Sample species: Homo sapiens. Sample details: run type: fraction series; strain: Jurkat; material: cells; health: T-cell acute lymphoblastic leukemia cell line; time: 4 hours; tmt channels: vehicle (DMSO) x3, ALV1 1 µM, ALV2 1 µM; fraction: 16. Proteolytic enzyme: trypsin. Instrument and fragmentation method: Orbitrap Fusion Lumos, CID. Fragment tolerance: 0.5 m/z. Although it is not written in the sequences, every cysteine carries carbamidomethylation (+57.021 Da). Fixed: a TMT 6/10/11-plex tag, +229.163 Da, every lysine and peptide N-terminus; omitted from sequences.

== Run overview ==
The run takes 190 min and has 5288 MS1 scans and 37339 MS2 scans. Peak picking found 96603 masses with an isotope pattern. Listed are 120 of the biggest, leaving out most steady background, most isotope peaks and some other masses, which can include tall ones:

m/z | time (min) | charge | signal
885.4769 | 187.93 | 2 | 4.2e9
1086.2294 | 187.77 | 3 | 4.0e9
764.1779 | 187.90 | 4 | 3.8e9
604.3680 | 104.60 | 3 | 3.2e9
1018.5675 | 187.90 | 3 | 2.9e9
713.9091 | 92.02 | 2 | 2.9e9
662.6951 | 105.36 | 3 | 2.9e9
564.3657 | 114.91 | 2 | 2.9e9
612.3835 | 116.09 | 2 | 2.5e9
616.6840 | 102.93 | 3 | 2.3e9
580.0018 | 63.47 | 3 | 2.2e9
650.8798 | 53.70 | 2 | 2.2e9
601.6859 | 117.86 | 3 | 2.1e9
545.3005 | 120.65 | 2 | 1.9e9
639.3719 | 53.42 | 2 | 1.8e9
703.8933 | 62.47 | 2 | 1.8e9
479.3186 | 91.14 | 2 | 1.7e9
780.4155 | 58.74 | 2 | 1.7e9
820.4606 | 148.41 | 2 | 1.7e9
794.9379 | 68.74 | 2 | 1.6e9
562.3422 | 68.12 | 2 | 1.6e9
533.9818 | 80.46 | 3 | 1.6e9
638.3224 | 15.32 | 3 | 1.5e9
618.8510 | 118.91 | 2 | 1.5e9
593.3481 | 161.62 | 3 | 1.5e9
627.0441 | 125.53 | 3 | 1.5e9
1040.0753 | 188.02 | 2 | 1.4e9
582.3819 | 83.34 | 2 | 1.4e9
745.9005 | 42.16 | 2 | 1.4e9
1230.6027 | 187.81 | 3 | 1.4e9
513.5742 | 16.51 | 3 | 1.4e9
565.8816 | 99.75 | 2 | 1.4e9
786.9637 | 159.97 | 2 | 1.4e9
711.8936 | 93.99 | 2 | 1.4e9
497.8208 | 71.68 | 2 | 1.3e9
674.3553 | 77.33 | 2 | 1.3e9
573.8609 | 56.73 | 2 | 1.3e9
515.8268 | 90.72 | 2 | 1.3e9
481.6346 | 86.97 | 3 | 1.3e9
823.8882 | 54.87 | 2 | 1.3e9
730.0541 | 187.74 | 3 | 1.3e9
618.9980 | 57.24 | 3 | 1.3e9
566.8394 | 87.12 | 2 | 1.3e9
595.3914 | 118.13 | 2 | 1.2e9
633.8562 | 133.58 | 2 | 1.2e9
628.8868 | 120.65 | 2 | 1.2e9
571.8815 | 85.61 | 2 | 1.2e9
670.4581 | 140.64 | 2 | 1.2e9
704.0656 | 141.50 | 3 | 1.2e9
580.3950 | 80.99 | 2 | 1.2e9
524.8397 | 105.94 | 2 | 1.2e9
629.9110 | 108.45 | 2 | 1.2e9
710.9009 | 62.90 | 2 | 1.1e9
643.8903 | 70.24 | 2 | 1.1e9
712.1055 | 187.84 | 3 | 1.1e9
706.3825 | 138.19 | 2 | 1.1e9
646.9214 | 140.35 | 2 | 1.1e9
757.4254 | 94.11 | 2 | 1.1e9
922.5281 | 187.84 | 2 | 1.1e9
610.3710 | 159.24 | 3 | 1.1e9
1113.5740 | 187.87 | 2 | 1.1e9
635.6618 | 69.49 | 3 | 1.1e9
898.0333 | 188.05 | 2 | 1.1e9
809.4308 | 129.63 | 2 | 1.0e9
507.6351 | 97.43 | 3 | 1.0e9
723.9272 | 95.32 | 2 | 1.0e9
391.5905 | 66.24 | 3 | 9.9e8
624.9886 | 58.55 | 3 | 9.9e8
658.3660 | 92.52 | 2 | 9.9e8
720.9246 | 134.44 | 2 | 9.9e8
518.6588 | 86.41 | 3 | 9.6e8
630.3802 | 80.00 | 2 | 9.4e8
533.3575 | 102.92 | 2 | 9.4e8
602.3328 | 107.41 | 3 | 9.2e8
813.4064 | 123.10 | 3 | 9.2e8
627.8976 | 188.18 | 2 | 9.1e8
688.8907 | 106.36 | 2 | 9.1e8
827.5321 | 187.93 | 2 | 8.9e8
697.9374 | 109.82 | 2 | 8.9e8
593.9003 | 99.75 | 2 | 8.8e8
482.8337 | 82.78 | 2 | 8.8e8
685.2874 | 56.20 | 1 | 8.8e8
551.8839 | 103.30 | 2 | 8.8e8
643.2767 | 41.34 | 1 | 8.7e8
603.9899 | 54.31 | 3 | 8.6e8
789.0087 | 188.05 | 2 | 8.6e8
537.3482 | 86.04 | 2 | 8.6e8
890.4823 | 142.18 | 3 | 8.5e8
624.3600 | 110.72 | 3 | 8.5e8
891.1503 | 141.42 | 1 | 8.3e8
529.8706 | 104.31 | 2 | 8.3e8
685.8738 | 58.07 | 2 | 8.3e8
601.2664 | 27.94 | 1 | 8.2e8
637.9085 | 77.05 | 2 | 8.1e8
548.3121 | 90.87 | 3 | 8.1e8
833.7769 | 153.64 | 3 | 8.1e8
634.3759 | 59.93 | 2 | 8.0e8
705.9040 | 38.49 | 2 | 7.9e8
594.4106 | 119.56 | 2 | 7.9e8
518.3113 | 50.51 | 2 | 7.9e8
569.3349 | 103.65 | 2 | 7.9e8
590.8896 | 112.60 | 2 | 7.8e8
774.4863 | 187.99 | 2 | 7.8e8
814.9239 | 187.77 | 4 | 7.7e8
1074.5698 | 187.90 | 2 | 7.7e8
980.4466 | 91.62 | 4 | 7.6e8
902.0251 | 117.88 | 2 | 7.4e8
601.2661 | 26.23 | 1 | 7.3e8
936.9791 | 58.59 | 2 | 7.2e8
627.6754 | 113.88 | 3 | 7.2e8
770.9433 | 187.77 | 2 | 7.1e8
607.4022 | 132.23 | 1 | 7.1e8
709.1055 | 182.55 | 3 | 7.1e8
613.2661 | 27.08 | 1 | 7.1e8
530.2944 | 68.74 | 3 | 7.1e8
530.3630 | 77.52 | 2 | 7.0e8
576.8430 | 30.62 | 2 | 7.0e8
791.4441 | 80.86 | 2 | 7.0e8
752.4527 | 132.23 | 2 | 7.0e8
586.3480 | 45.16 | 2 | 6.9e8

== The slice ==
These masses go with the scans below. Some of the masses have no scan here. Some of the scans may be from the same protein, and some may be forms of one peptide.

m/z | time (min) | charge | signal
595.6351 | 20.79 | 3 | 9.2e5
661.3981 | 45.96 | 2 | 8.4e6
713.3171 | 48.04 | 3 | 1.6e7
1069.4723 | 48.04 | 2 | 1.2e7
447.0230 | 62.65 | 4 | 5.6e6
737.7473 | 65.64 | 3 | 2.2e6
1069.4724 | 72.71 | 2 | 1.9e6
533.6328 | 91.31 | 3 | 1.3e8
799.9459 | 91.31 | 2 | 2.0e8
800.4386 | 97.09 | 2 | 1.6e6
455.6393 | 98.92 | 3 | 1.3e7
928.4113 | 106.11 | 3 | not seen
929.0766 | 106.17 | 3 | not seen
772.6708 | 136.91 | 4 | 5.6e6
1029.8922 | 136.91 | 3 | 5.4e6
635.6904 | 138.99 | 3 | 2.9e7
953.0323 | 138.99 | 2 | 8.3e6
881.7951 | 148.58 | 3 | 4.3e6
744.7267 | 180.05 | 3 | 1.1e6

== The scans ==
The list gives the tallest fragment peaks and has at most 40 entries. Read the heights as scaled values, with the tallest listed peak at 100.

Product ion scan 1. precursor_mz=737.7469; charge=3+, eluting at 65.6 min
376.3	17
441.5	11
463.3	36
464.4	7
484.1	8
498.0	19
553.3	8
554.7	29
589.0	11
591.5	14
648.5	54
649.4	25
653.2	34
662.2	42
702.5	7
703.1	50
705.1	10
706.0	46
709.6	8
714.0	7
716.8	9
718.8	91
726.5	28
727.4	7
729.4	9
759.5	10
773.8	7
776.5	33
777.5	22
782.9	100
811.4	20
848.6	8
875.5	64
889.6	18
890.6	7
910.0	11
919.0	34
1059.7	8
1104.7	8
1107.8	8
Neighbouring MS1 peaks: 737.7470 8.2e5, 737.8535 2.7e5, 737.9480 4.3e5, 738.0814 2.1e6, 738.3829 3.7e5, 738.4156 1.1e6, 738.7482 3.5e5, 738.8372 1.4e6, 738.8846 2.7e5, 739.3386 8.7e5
Fragment assignments: y1 +K at 376.3, y2 +S at 463.3, y3 +Q at 591.5, y4 +G at 648.5, y5 +Q at 776.5, y6 +L at 889.6, y8 +SQ at 1104.7, y8++ at 553.3, b6++ at 441.5, b7++ +L at 498.0, b8 +L at 1107.8, b8++ at 554.7, b10++ +SQ at 662.2, b11++ +L at 718.8, b12++ +Q at 782.9, b13++ +G at 811.4, b15++ +QS at 919.0, y5-NH3 at 759.5, b9-H2O++ at 589.0, b11-H2O++ at 709.6, y4 iso1 at 649.4, y6 iso1 at 890.6
Best match: HNQSQGLLSQLQGQSK
ID confidence: 99%

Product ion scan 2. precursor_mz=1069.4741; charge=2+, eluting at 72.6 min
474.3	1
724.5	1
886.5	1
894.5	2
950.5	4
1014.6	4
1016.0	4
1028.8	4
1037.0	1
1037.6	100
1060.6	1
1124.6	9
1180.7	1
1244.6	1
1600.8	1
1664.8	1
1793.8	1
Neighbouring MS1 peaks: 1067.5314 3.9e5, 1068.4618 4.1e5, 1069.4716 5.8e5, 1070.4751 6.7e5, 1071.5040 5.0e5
Fragment assignments: y4 at 474.3, y7 +QYE at 894.5, y9 +TE at 1124.6, b6 at 1014.6, b8 +TE at 1244.6, b11 +QYE at 1664.8, b12 +E at 1793.8, a4 at 724.5
Best match: AQCYM(+15.99)DTEQYEEAVR
ID confidence: 90%

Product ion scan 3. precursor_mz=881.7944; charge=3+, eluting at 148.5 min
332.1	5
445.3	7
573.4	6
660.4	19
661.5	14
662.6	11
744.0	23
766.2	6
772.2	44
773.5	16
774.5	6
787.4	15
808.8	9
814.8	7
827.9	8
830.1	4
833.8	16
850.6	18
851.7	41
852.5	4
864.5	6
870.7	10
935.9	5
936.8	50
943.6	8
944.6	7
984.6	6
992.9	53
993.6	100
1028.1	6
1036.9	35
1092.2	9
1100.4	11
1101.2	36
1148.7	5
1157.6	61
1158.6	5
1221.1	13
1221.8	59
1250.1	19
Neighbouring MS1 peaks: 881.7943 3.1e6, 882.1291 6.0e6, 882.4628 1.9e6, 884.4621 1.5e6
Fragment assignments: y3 +QGQ at 332.1, y5 +QL at 573.4, y6 +S at 660.4, y7 +L at 773.5, b12++ at 787.4, b15++ +QGL at 935.9, b16++ +L at 992.9, b20++ at 1221.1, b14-H2O++ at 870.7, y20++ or b18++ at 1100.4, y7 iso1 at 774.5
Best match: SQGLSQLYHNQSQGLLSQLQGQ
ID confidence: 98%

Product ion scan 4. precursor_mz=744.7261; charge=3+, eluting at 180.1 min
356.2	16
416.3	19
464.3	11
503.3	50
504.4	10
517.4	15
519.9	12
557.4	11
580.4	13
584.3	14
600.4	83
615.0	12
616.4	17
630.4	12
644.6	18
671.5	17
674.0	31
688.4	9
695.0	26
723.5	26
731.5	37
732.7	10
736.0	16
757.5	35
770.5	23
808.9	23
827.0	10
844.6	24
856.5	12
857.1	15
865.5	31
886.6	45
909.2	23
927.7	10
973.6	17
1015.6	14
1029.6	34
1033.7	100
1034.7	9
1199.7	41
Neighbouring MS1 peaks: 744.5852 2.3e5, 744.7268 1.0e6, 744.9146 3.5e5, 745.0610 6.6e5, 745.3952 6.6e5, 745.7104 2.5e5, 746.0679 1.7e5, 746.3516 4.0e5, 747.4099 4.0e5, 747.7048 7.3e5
Fragment assignments: y3 +QLR at 416.3, y4 +S at 503.3, y5 +I at 616.4, y6 +D at 731.5, y7 +L at 844.6, y8 +E at 973.6, y10 +PE at 1199.7, y10++ at 600.4, y11++ +M(+15.99) at 674.0, b3 +LDV at 557.4, b4 +S at 644.6, b5 +I at 757.5, b6 +E at 886.6, b7 +M(+15.99) at 1033.7, b9++ +PE at 630.4, b10++ +E at 695.0, b12++ +LD at 808.9, b13++ +I at 865.5, b14++ +S at 909.2, b16++ +QL at 1029.6, b7-H2O at 1015.6, b13-H2O++ at 856.5, y4 iso1 at 504.4, b7 iso1 at 1034.7
Best match: LDVSIEM(+15.99)PEELDISQLR
ID confidence: 99%

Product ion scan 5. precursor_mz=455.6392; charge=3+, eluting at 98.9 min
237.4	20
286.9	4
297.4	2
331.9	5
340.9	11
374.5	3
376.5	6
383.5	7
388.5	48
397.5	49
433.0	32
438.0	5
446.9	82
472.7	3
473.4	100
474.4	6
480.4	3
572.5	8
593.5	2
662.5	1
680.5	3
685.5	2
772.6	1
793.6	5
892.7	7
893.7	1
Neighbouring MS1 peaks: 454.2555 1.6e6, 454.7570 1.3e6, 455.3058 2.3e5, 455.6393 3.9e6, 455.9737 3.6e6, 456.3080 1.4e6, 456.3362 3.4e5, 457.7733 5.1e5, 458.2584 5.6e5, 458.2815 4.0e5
Fragment assignments: y1 +K at 376.5, y2 +P at 473.4, y2++ at 237.4, y3 +V at 572.5, y3++ at 286.9, y4 +I at 685.5, y5 +S at 772.6, b2 +LH at 480.4, b3 +L at 593.5, b4 +S at 680.5, b4++ at 340.9, b5 +I at 793.6, b5++ at 397.5, b6 +V at 892.7, b6++ at 446.9, b4-H2O at 662.5, b4-H2O++ at 331.9, b5-H2O++ at 388.5, b6-H2O++ at 438.0, y2 iso1 at 474.4, b6 iso1 at 893.7
Best match: LHLSIVPK
ID confidence: 99%

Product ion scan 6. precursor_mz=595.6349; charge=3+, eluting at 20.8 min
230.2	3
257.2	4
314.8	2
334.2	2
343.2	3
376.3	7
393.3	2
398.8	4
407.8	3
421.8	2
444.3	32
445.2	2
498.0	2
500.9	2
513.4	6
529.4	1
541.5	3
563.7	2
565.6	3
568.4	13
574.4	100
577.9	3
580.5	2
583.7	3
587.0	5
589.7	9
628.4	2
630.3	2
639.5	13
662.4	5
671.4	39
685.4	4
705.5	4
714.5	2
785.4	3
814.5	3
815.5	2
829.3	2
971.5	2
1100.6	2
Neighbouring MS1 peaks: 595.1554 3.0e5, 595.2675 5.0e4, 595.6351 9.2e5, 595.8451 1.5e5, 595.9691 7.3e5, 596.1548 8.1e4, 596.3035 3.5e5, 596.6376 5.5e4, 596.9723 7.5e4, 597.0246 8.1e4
Fragment assignments: y1 +K at 376.3, y2++ +H at 257.2, y3 +N(+0.98) at 628.4, y4 +G at 685.4, y4++ at 343.2, y5 +E at 814.5, y5++ at 407.8, y8++ +M(+15.99)GE at 574.4, y10++ +PP at 671.4, b2 +VD at 444.3, b3 +P at 541.5, b5 +PM(+15.99) at 785.4, b6++ +G at 421.8, b7 +E at 971.5, b8 +E at 1100.6, b11++ +GN(+0.98)H at 705.5, y10-H2O++ at 662.4, precursor-H2O+++ at 589.7, b2 iso1 at 445.2, y5 iso1 at 815.5
Best match: VDPPM(+15.99)GEEGN(+0.98)HK
ID confidence: 99%

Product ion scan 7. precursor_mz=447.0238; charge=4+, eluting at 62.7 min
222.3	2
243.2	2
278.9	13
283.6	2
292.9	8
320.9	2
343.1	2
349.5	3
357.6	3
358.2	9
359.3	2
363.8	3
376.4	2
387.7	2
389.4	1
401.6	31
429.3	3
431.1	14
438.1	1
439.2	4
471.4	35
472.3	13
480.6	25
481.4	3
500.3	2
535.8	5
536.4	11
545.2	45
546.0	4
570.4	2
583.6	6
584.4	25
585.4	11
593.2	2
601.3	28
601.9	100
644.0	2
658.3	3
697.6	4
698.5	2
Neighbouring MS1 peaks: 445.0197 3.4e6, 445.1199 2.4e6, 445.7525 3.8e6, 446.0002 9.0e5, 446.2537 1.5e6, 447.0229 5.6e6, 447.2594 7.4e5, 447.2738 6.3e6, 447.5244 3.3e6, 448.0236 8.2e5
Fragment assignments: y6++ at 387.7, y8++ +GQ at 480.6, y9++ +E at 545.2, y10++ +L at 601.3, y10+++ at 401.6, b1 +Q at 358.2, b2 +L at 471.4, b3 +I at 584.4, b3++ at 292.9, b4 +L at 697.6, b1 iso1 at 359.3, b2 iso1 at 472.3, b3 iso1 at 585.4
Best match: QLILEGQHHVILR
ID confidence: 99%

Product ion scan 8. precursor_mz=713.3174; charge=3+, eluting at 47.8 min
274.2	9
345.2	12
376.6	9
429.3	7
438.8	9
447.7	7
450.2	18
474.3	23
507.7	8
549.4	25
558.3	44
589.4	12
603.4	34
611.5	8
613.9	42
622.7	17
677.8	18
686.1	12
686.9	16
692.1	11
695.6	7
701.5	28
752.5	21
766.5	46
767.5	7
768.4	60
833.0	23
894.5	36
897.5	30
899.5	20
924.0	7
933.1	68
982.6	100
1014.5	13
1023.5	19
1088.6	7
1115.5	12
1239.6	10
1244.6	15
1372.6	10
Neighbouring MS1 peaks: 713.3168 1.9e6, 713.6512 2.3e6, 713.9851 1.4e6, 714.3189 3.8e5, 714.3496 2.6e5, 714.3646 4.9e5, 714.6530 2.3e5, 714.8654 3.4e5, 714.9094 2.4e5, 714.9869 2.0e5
The same neutral mass as scan 2, in a different charge state, but 25 min earlier. Shared peaks include scan 2's b6, b8, y4 and y7.
Fragment assignments: y2 +VR at 274.2, y3 +A at 345.2, y4 +E at 474.3, y5 +E at 603.4, y6 +Y at 766.5, y7 +Q at 894.5, y7++ at 447.7, y8 +E at 1023.5, y10 +DT at 1239.6, b2 +AQ at 429.3, b3 +C at 589.4, b4 +Y at 752.5, b5 +M(+15.99) at 899.5, b6 +D at 1014.5, b6++ at 507.7, b7 +T at 1115.5, b7++ at 558.3, b8 +E at 1244.6, b8++ at 622.7, b9 +Q at 1372.6, b9++ at 686.9, b10++ +Y at 768.4, b11++ +E at 833.0, b12++ +E at 897.5, b13++ +A at 933.1, b14++ +V at 982.6, y7-H2O++ at 438.8, y10-H2O++ at 611.5, b7-H2O++ at 549.4, b8-H2O++ at 613.9, b9-H2O++ at 677.8, b13-H2O++ at 924.0, y6 iso1 at 767.5
Best match: AQCYM(+15.99)DTEQYEEAVR
ID confidence: 99%

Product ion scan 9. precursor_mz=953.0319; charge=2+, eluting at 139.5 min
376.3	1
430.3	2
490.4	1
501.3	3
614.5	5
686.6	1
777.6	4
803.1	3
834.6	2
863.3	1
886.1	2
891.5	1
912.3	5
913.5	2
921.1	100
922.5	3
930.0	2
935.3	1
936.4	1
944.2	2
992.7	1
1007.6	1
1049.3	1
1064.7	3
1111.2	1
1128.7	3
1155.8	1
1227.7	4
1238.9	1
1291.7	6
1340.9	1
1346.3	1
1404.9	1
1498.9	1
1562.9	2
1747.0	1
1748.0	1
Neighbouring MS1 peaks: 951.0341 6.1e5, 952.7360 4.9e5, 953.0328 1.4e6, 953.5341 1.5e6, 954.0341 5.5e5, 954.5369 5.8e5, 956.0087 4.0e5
Fragment assignments: y1 +K at 376.3, y2 +N at 490.4, y8 at 1128.7, y9 +Y at 1291.7, b2 +LS at 430.3, b3 +A at 501.3, b4 +I at 614.5, b5 +Y at 777.6, b6 +G at 834.6, precursor-H2O++ at 944.2
Best match: LSAIYGGTYM(+15.99)LNK
ID confidence: 99%

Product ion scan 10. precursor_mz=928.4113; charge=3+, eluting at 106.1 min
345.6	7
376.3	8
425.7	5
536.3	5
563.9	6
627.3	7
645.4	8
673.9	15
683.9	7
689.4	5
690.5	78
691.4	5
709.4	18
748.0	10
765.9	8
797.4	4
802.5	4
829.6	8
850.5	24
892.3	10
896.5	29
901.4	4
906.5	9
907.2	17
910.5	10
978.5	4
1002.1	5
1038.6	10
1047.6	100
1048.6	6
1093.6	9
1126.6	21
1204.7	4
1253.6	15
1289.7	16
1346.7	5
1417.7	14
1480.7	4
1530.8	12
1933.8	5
Fragment assignments: y1 +K at 376.3, y2 +C at 536.3, y4 +PG at 690.5, y5 +C at 850.5, y5++ at 425.7, y6 +Q at 978.5, y7 +D at 1093.6, y8 +C at 1253.6, y8++ at 627.3, y9++ +L at 683.9, y11++ +GA at 748.0, y12++ +Y at 829.6, b5 at 906.5, b7 +GY at 1126.6, b7++ at 563.9, b8 +Y at 1289.7, b8++ at 645.4, b9 +G at 1346.7, b9++ at 673.9, b10 +A at 1417.7, b10++ at 709.4, b11 +L at 1530.8, b11++ at 765.9, b14 +CDQ at 1933.8, b15++ +C at 1047.6, b18++ +PGC at 1204.7, b15-H2O++ at 1038.6, y4 iso1 at 691.4
Best match: CQCLDGYYGALCDQCPGCK
ID confidence: 99%

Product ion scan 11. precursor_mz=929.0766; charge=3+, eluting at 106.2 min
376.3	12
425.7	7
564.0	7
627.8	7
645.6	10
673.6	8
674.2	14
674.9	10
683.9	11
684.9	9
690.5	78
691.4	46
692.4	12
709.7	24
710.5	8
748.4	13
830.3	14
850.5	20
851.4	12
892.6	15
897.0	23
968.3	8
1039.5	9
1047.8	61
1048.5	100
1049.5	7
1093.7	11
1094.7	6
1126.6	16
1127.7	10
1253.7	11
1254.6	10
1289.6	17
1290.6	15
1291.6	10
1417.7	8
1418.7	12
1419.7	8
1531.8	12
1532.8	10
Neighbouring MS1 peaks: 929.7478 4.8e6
Fragment assignments: y1 +K at 376.3, y4 +PGC at 690.5, y5 +C at 850.5, y5++ at 425.7, y7 +DQ at 1093.7, y8 +C at 1253.7, y9++ +L at 683.9, b9++ at 674.2, b10 +A at 1418.7, b10++ at 709.7, b11 +L at 1531.8, b14++ +CDQ at 968.3, b15++ +C at 1047.8, y4-NH3 at 673.6, y5 iso1 at 851.4, y7 iso1 at 1094.7, y8 iso1 at 1254.6, b10 iso1 at 1419.7, b11 iso1 at 1532.8
Best match: CQ(+0.98)CLDGYYGALCDQCPGCK with an M+1 precursor
ID confidence: 45%
Alternatives: CQCLDGYYGALCDQCPGCK with an M+2 precursor, 40%; CQCLDGYYGALCDQ(+0.98)CPGCK with an M+1 precursor, 5%
The extra dalton could be deamidation or an isotope peak.

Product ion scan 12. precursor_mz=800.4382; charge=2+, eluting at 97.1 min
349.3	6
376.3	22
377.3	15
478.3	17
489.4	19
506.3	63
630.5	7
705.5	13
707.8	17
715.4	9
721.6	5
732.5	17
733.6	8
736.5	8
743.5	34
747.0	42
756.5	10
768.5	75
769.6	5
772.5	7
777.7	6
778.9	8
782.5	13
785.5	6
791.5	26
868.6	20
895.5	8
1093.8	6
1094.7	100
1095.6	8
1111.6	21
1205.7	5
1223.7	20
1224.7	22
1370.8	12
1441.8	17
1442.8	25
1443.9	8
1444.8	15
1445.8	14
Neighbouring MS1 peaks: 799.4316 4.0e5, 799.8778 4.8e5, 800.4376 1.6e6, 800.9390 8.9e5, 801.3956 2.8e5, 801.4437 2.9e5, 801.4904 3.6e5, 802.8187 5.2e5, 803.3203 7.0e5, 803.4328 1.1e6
Fragment assignments: y1 +K at 376.3, y2 +I at 489.4, y4 +SQ(+0.98) at 705.5, y5 +Y at 868.6, y7 +PE at 1094.7, y8 +E at 1223.7, b1 +F at 377.3, b2 +E at 506.3, b4 +PE at 732.5, b5 +Y at 895.5, b7 +SQ(+0.98) at 1111.6, b8 +I at 1224.7, y8-H2O at 1205.7, a1 at 349.3, a2 at 478.3, precursor-H2O++ at 791.5, b4 iso1 at 733.6, y7 iso1 at 1095.6
Best match: FEPEYSQ(+0.98)IK
ID confidence: 98%

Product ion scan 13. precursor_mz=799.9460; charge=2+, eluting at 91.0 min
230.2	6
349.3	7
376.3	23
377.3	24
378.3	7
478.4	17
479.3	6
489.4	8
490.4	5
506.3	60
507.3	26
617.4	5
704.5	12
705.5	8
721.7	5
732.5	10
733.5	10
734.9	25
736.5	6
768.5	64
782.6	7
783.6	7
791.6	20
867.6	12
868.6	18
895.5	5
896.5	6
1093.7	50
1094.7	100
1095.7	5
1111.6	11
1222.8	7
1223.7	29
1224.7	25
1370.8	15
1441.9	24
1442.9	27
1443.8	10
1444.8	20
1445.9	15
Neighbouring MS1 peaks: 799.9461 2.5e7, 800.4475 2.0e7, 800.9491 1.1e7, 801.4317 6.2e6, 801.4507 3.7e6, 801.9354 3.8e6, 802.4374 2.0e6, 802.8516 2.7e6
Compared with scan 12, this peptide measures about 0.98 Da lighter. The peaks in common include scan 12's b1, b2, b4, b5, y1 and y2.
Fragment assignments: y1 +K at 376.3, y2 +I at 489.4, y3 +Q at 617.4, y4 +S at 704.5, y5 +Y at 867.6, y7 +PE at 1093.7, y8 +E at 1222.8, b1 +F at 377.3, b2 +E at 506.3, b4 +PE at 732.5, b5 +Y at 895.5, b8 +SQI at 1223.7, a1 at 349.3, a2 at 478.4, b1 iso1 at 378.3, b2 iso1 at 507.3, b8 iso1 at 1224.7
Best match: FEPEYSQIK
ID confidence: 99%

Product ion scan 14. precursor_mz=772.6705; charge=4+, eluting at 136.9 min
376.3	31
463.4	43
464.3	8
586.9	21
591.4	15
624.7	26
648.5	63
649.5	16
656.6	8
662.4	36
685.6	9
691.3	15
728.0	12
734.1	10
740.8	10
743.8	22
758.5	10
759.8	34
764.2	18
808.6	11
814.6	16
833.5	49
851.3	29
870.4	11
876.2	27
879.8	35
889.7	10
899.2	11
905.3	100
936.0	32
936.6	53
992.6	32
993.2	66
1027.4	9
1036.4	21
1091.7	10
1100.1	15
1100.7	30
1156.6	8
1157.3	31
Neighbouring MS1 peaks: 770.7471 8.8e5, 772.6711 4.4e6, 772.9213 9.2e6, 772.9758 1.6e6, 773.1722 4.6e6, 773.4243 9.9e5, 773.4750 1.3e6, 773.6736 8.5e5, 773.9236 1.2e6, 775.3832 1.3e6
Against scan 1, the neutral mass is about 876.43 Da heavier. The peaks in common include that scan's y1, y2, y3, y4 and y6. Shifted by that mass, divided by the ion's charge: that scan's b6++ to 879.8 (b14++ here), b7++ to 936.0 (b15++ here), b8++ to 992.6 (b16++ here), b10++ to 1100.1 (b18++ here), b11++ to 1156.6 (b19++ here).
Fragment assignments: y1 +K at 376.3, y2 +S at 463.4, y3 +Q at 591.4, y4 +G at 648.5, y6 +LQ at 889.7, b11++ at 743.8, b13++ +SQ at 851.3, b14++ +G at 879.8, b15++ +L at 936.0, b16++ +L at 992.6, b17++ +S at 1036.4, b18++ +Q at 1100.1, b19++ +L at 1156.6, y12++ or y5-H2O at 758.5, y2 iso1 at 464.3, y4 iso1 at 649.5
Best match: SQGLSQLYHNQSQGLLSQLQGQSK
ID confidence: 99%

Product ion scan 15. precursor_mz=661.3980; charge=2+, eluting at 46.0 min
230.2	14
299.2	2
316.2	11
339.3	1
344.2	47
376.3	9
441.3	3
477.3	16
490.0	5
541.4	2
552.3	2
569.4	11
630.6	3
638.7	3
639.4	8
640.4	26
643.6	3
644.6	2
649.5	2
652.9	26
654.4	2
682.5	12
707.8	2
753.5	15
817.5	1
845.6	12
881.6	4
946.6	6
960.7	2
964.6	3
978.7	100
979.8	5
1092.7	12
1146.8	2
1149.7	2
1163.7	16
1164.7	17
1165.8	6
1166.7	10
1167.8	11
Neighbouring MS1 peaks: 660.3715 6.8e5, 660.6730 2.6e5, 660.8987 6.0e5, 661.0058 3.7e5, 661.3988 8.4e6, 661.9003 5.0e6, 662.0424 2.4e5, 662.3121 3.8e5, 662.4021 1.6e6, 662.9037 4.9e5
Fragment assignments: y1 +K at 376.3, y2 +T at 477.3, y3 +Y at 640.4, y4 +L at 753.5, y5 +Q at 881.6, y6 +P at 978.7, y6++ at 490.0, b1 +N at 344.2, b2 +P at 441.3, b3 +Q at 569.4, b4 +L at 682.5, b5 +Y at 845.6, b6 +T at 946.6, y6-H2O at 960.7, b3-NH3 at 552.3, a1 at 316.2, a3 at 541.4, a4 at 654.4, y6 iso1 at 979.8
Best match: NPQLYTK
ID confidence: 99%

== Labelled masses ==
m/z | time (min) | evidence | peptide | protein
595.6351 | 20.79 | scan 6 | VDPPM(+15.99)GEEGN(+0.98)HK | LARP1
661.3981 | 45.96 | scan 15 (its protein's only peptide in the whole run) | NPQLYTK | MED10 (rests on one peptide)
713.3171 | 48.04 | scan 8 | AQCYM(+15.99)DTEQYEEAVR | DNAJC7
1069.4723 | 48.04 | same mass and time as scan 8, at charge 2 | AQCYM(+15.99)DTEQYEEAVR | DNAJC7
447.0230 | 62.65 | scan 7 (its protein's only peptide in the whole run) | QLILEGQHHVILR | TRAPPC8 (rests on one peptide)
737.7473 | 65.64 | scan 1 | HNQSQGLLSQLQGQSK | EIF4G2
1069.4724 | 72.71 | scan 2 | AQCYM(+15.99)DTEQYEEAVR | DNAJC7
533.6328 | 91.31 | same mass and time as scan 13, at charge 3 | FEPEYSQIK | LARP1
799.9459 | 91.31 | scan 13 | FEPEYSQIK | LARP1
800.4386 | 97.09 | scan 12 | FEPEYSQ(+0.98)IK | LARP1
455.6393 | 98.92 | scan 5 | LHLSIVPK | PI4K2B
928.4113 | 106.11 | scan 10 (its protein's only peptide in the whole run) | CQCLDGYYGALCDQCPGCK | ITGB7 (rests on one peptide)
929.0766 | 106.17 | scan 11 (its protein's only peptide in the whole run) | CQ(+0.98)CLDGYYGALCDQCPGCK with an M+1 precursor (uncertain) | ITGB7 (rests on one peptide)
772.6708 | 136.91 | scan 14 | SQGLSQLYHNQSQGLLSQLQGQSK | EIF4G2
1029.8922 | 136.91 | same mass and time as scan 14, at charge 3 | SQGLSQLYHNQSQGLLSQLQGQSK | EIF4G2
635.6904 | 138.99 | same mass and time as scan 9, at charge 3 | LSAIYGGTYM(+15.99)LNK | GDI2 (or a close relative)
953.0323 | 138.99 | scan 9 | LSAIYGGTYM(+15.99)LNK | GDI2 (or a close relative)
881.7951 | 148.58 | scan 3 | SQGLSQLYHNQSQGLLSQLQGQ | EIF4G2
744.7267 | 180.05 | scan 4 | LDVSIEM(+15.99)PEELDISQLR | USP5

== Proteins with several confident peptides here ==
- Scans 1, 3 and 14: 3 peptides of Eukaryotic translation initiation factor 4 gamma 2 (EIF4G2, P78344). These scans cover residues 432-455 of its 907 residues.
- Scans 6, 12 and 13: 2 peptides of La-related protein 1 (LARP1, Q6PKG0). These scans cover residues 695-703 and 1026-1037 of its 1096 residues.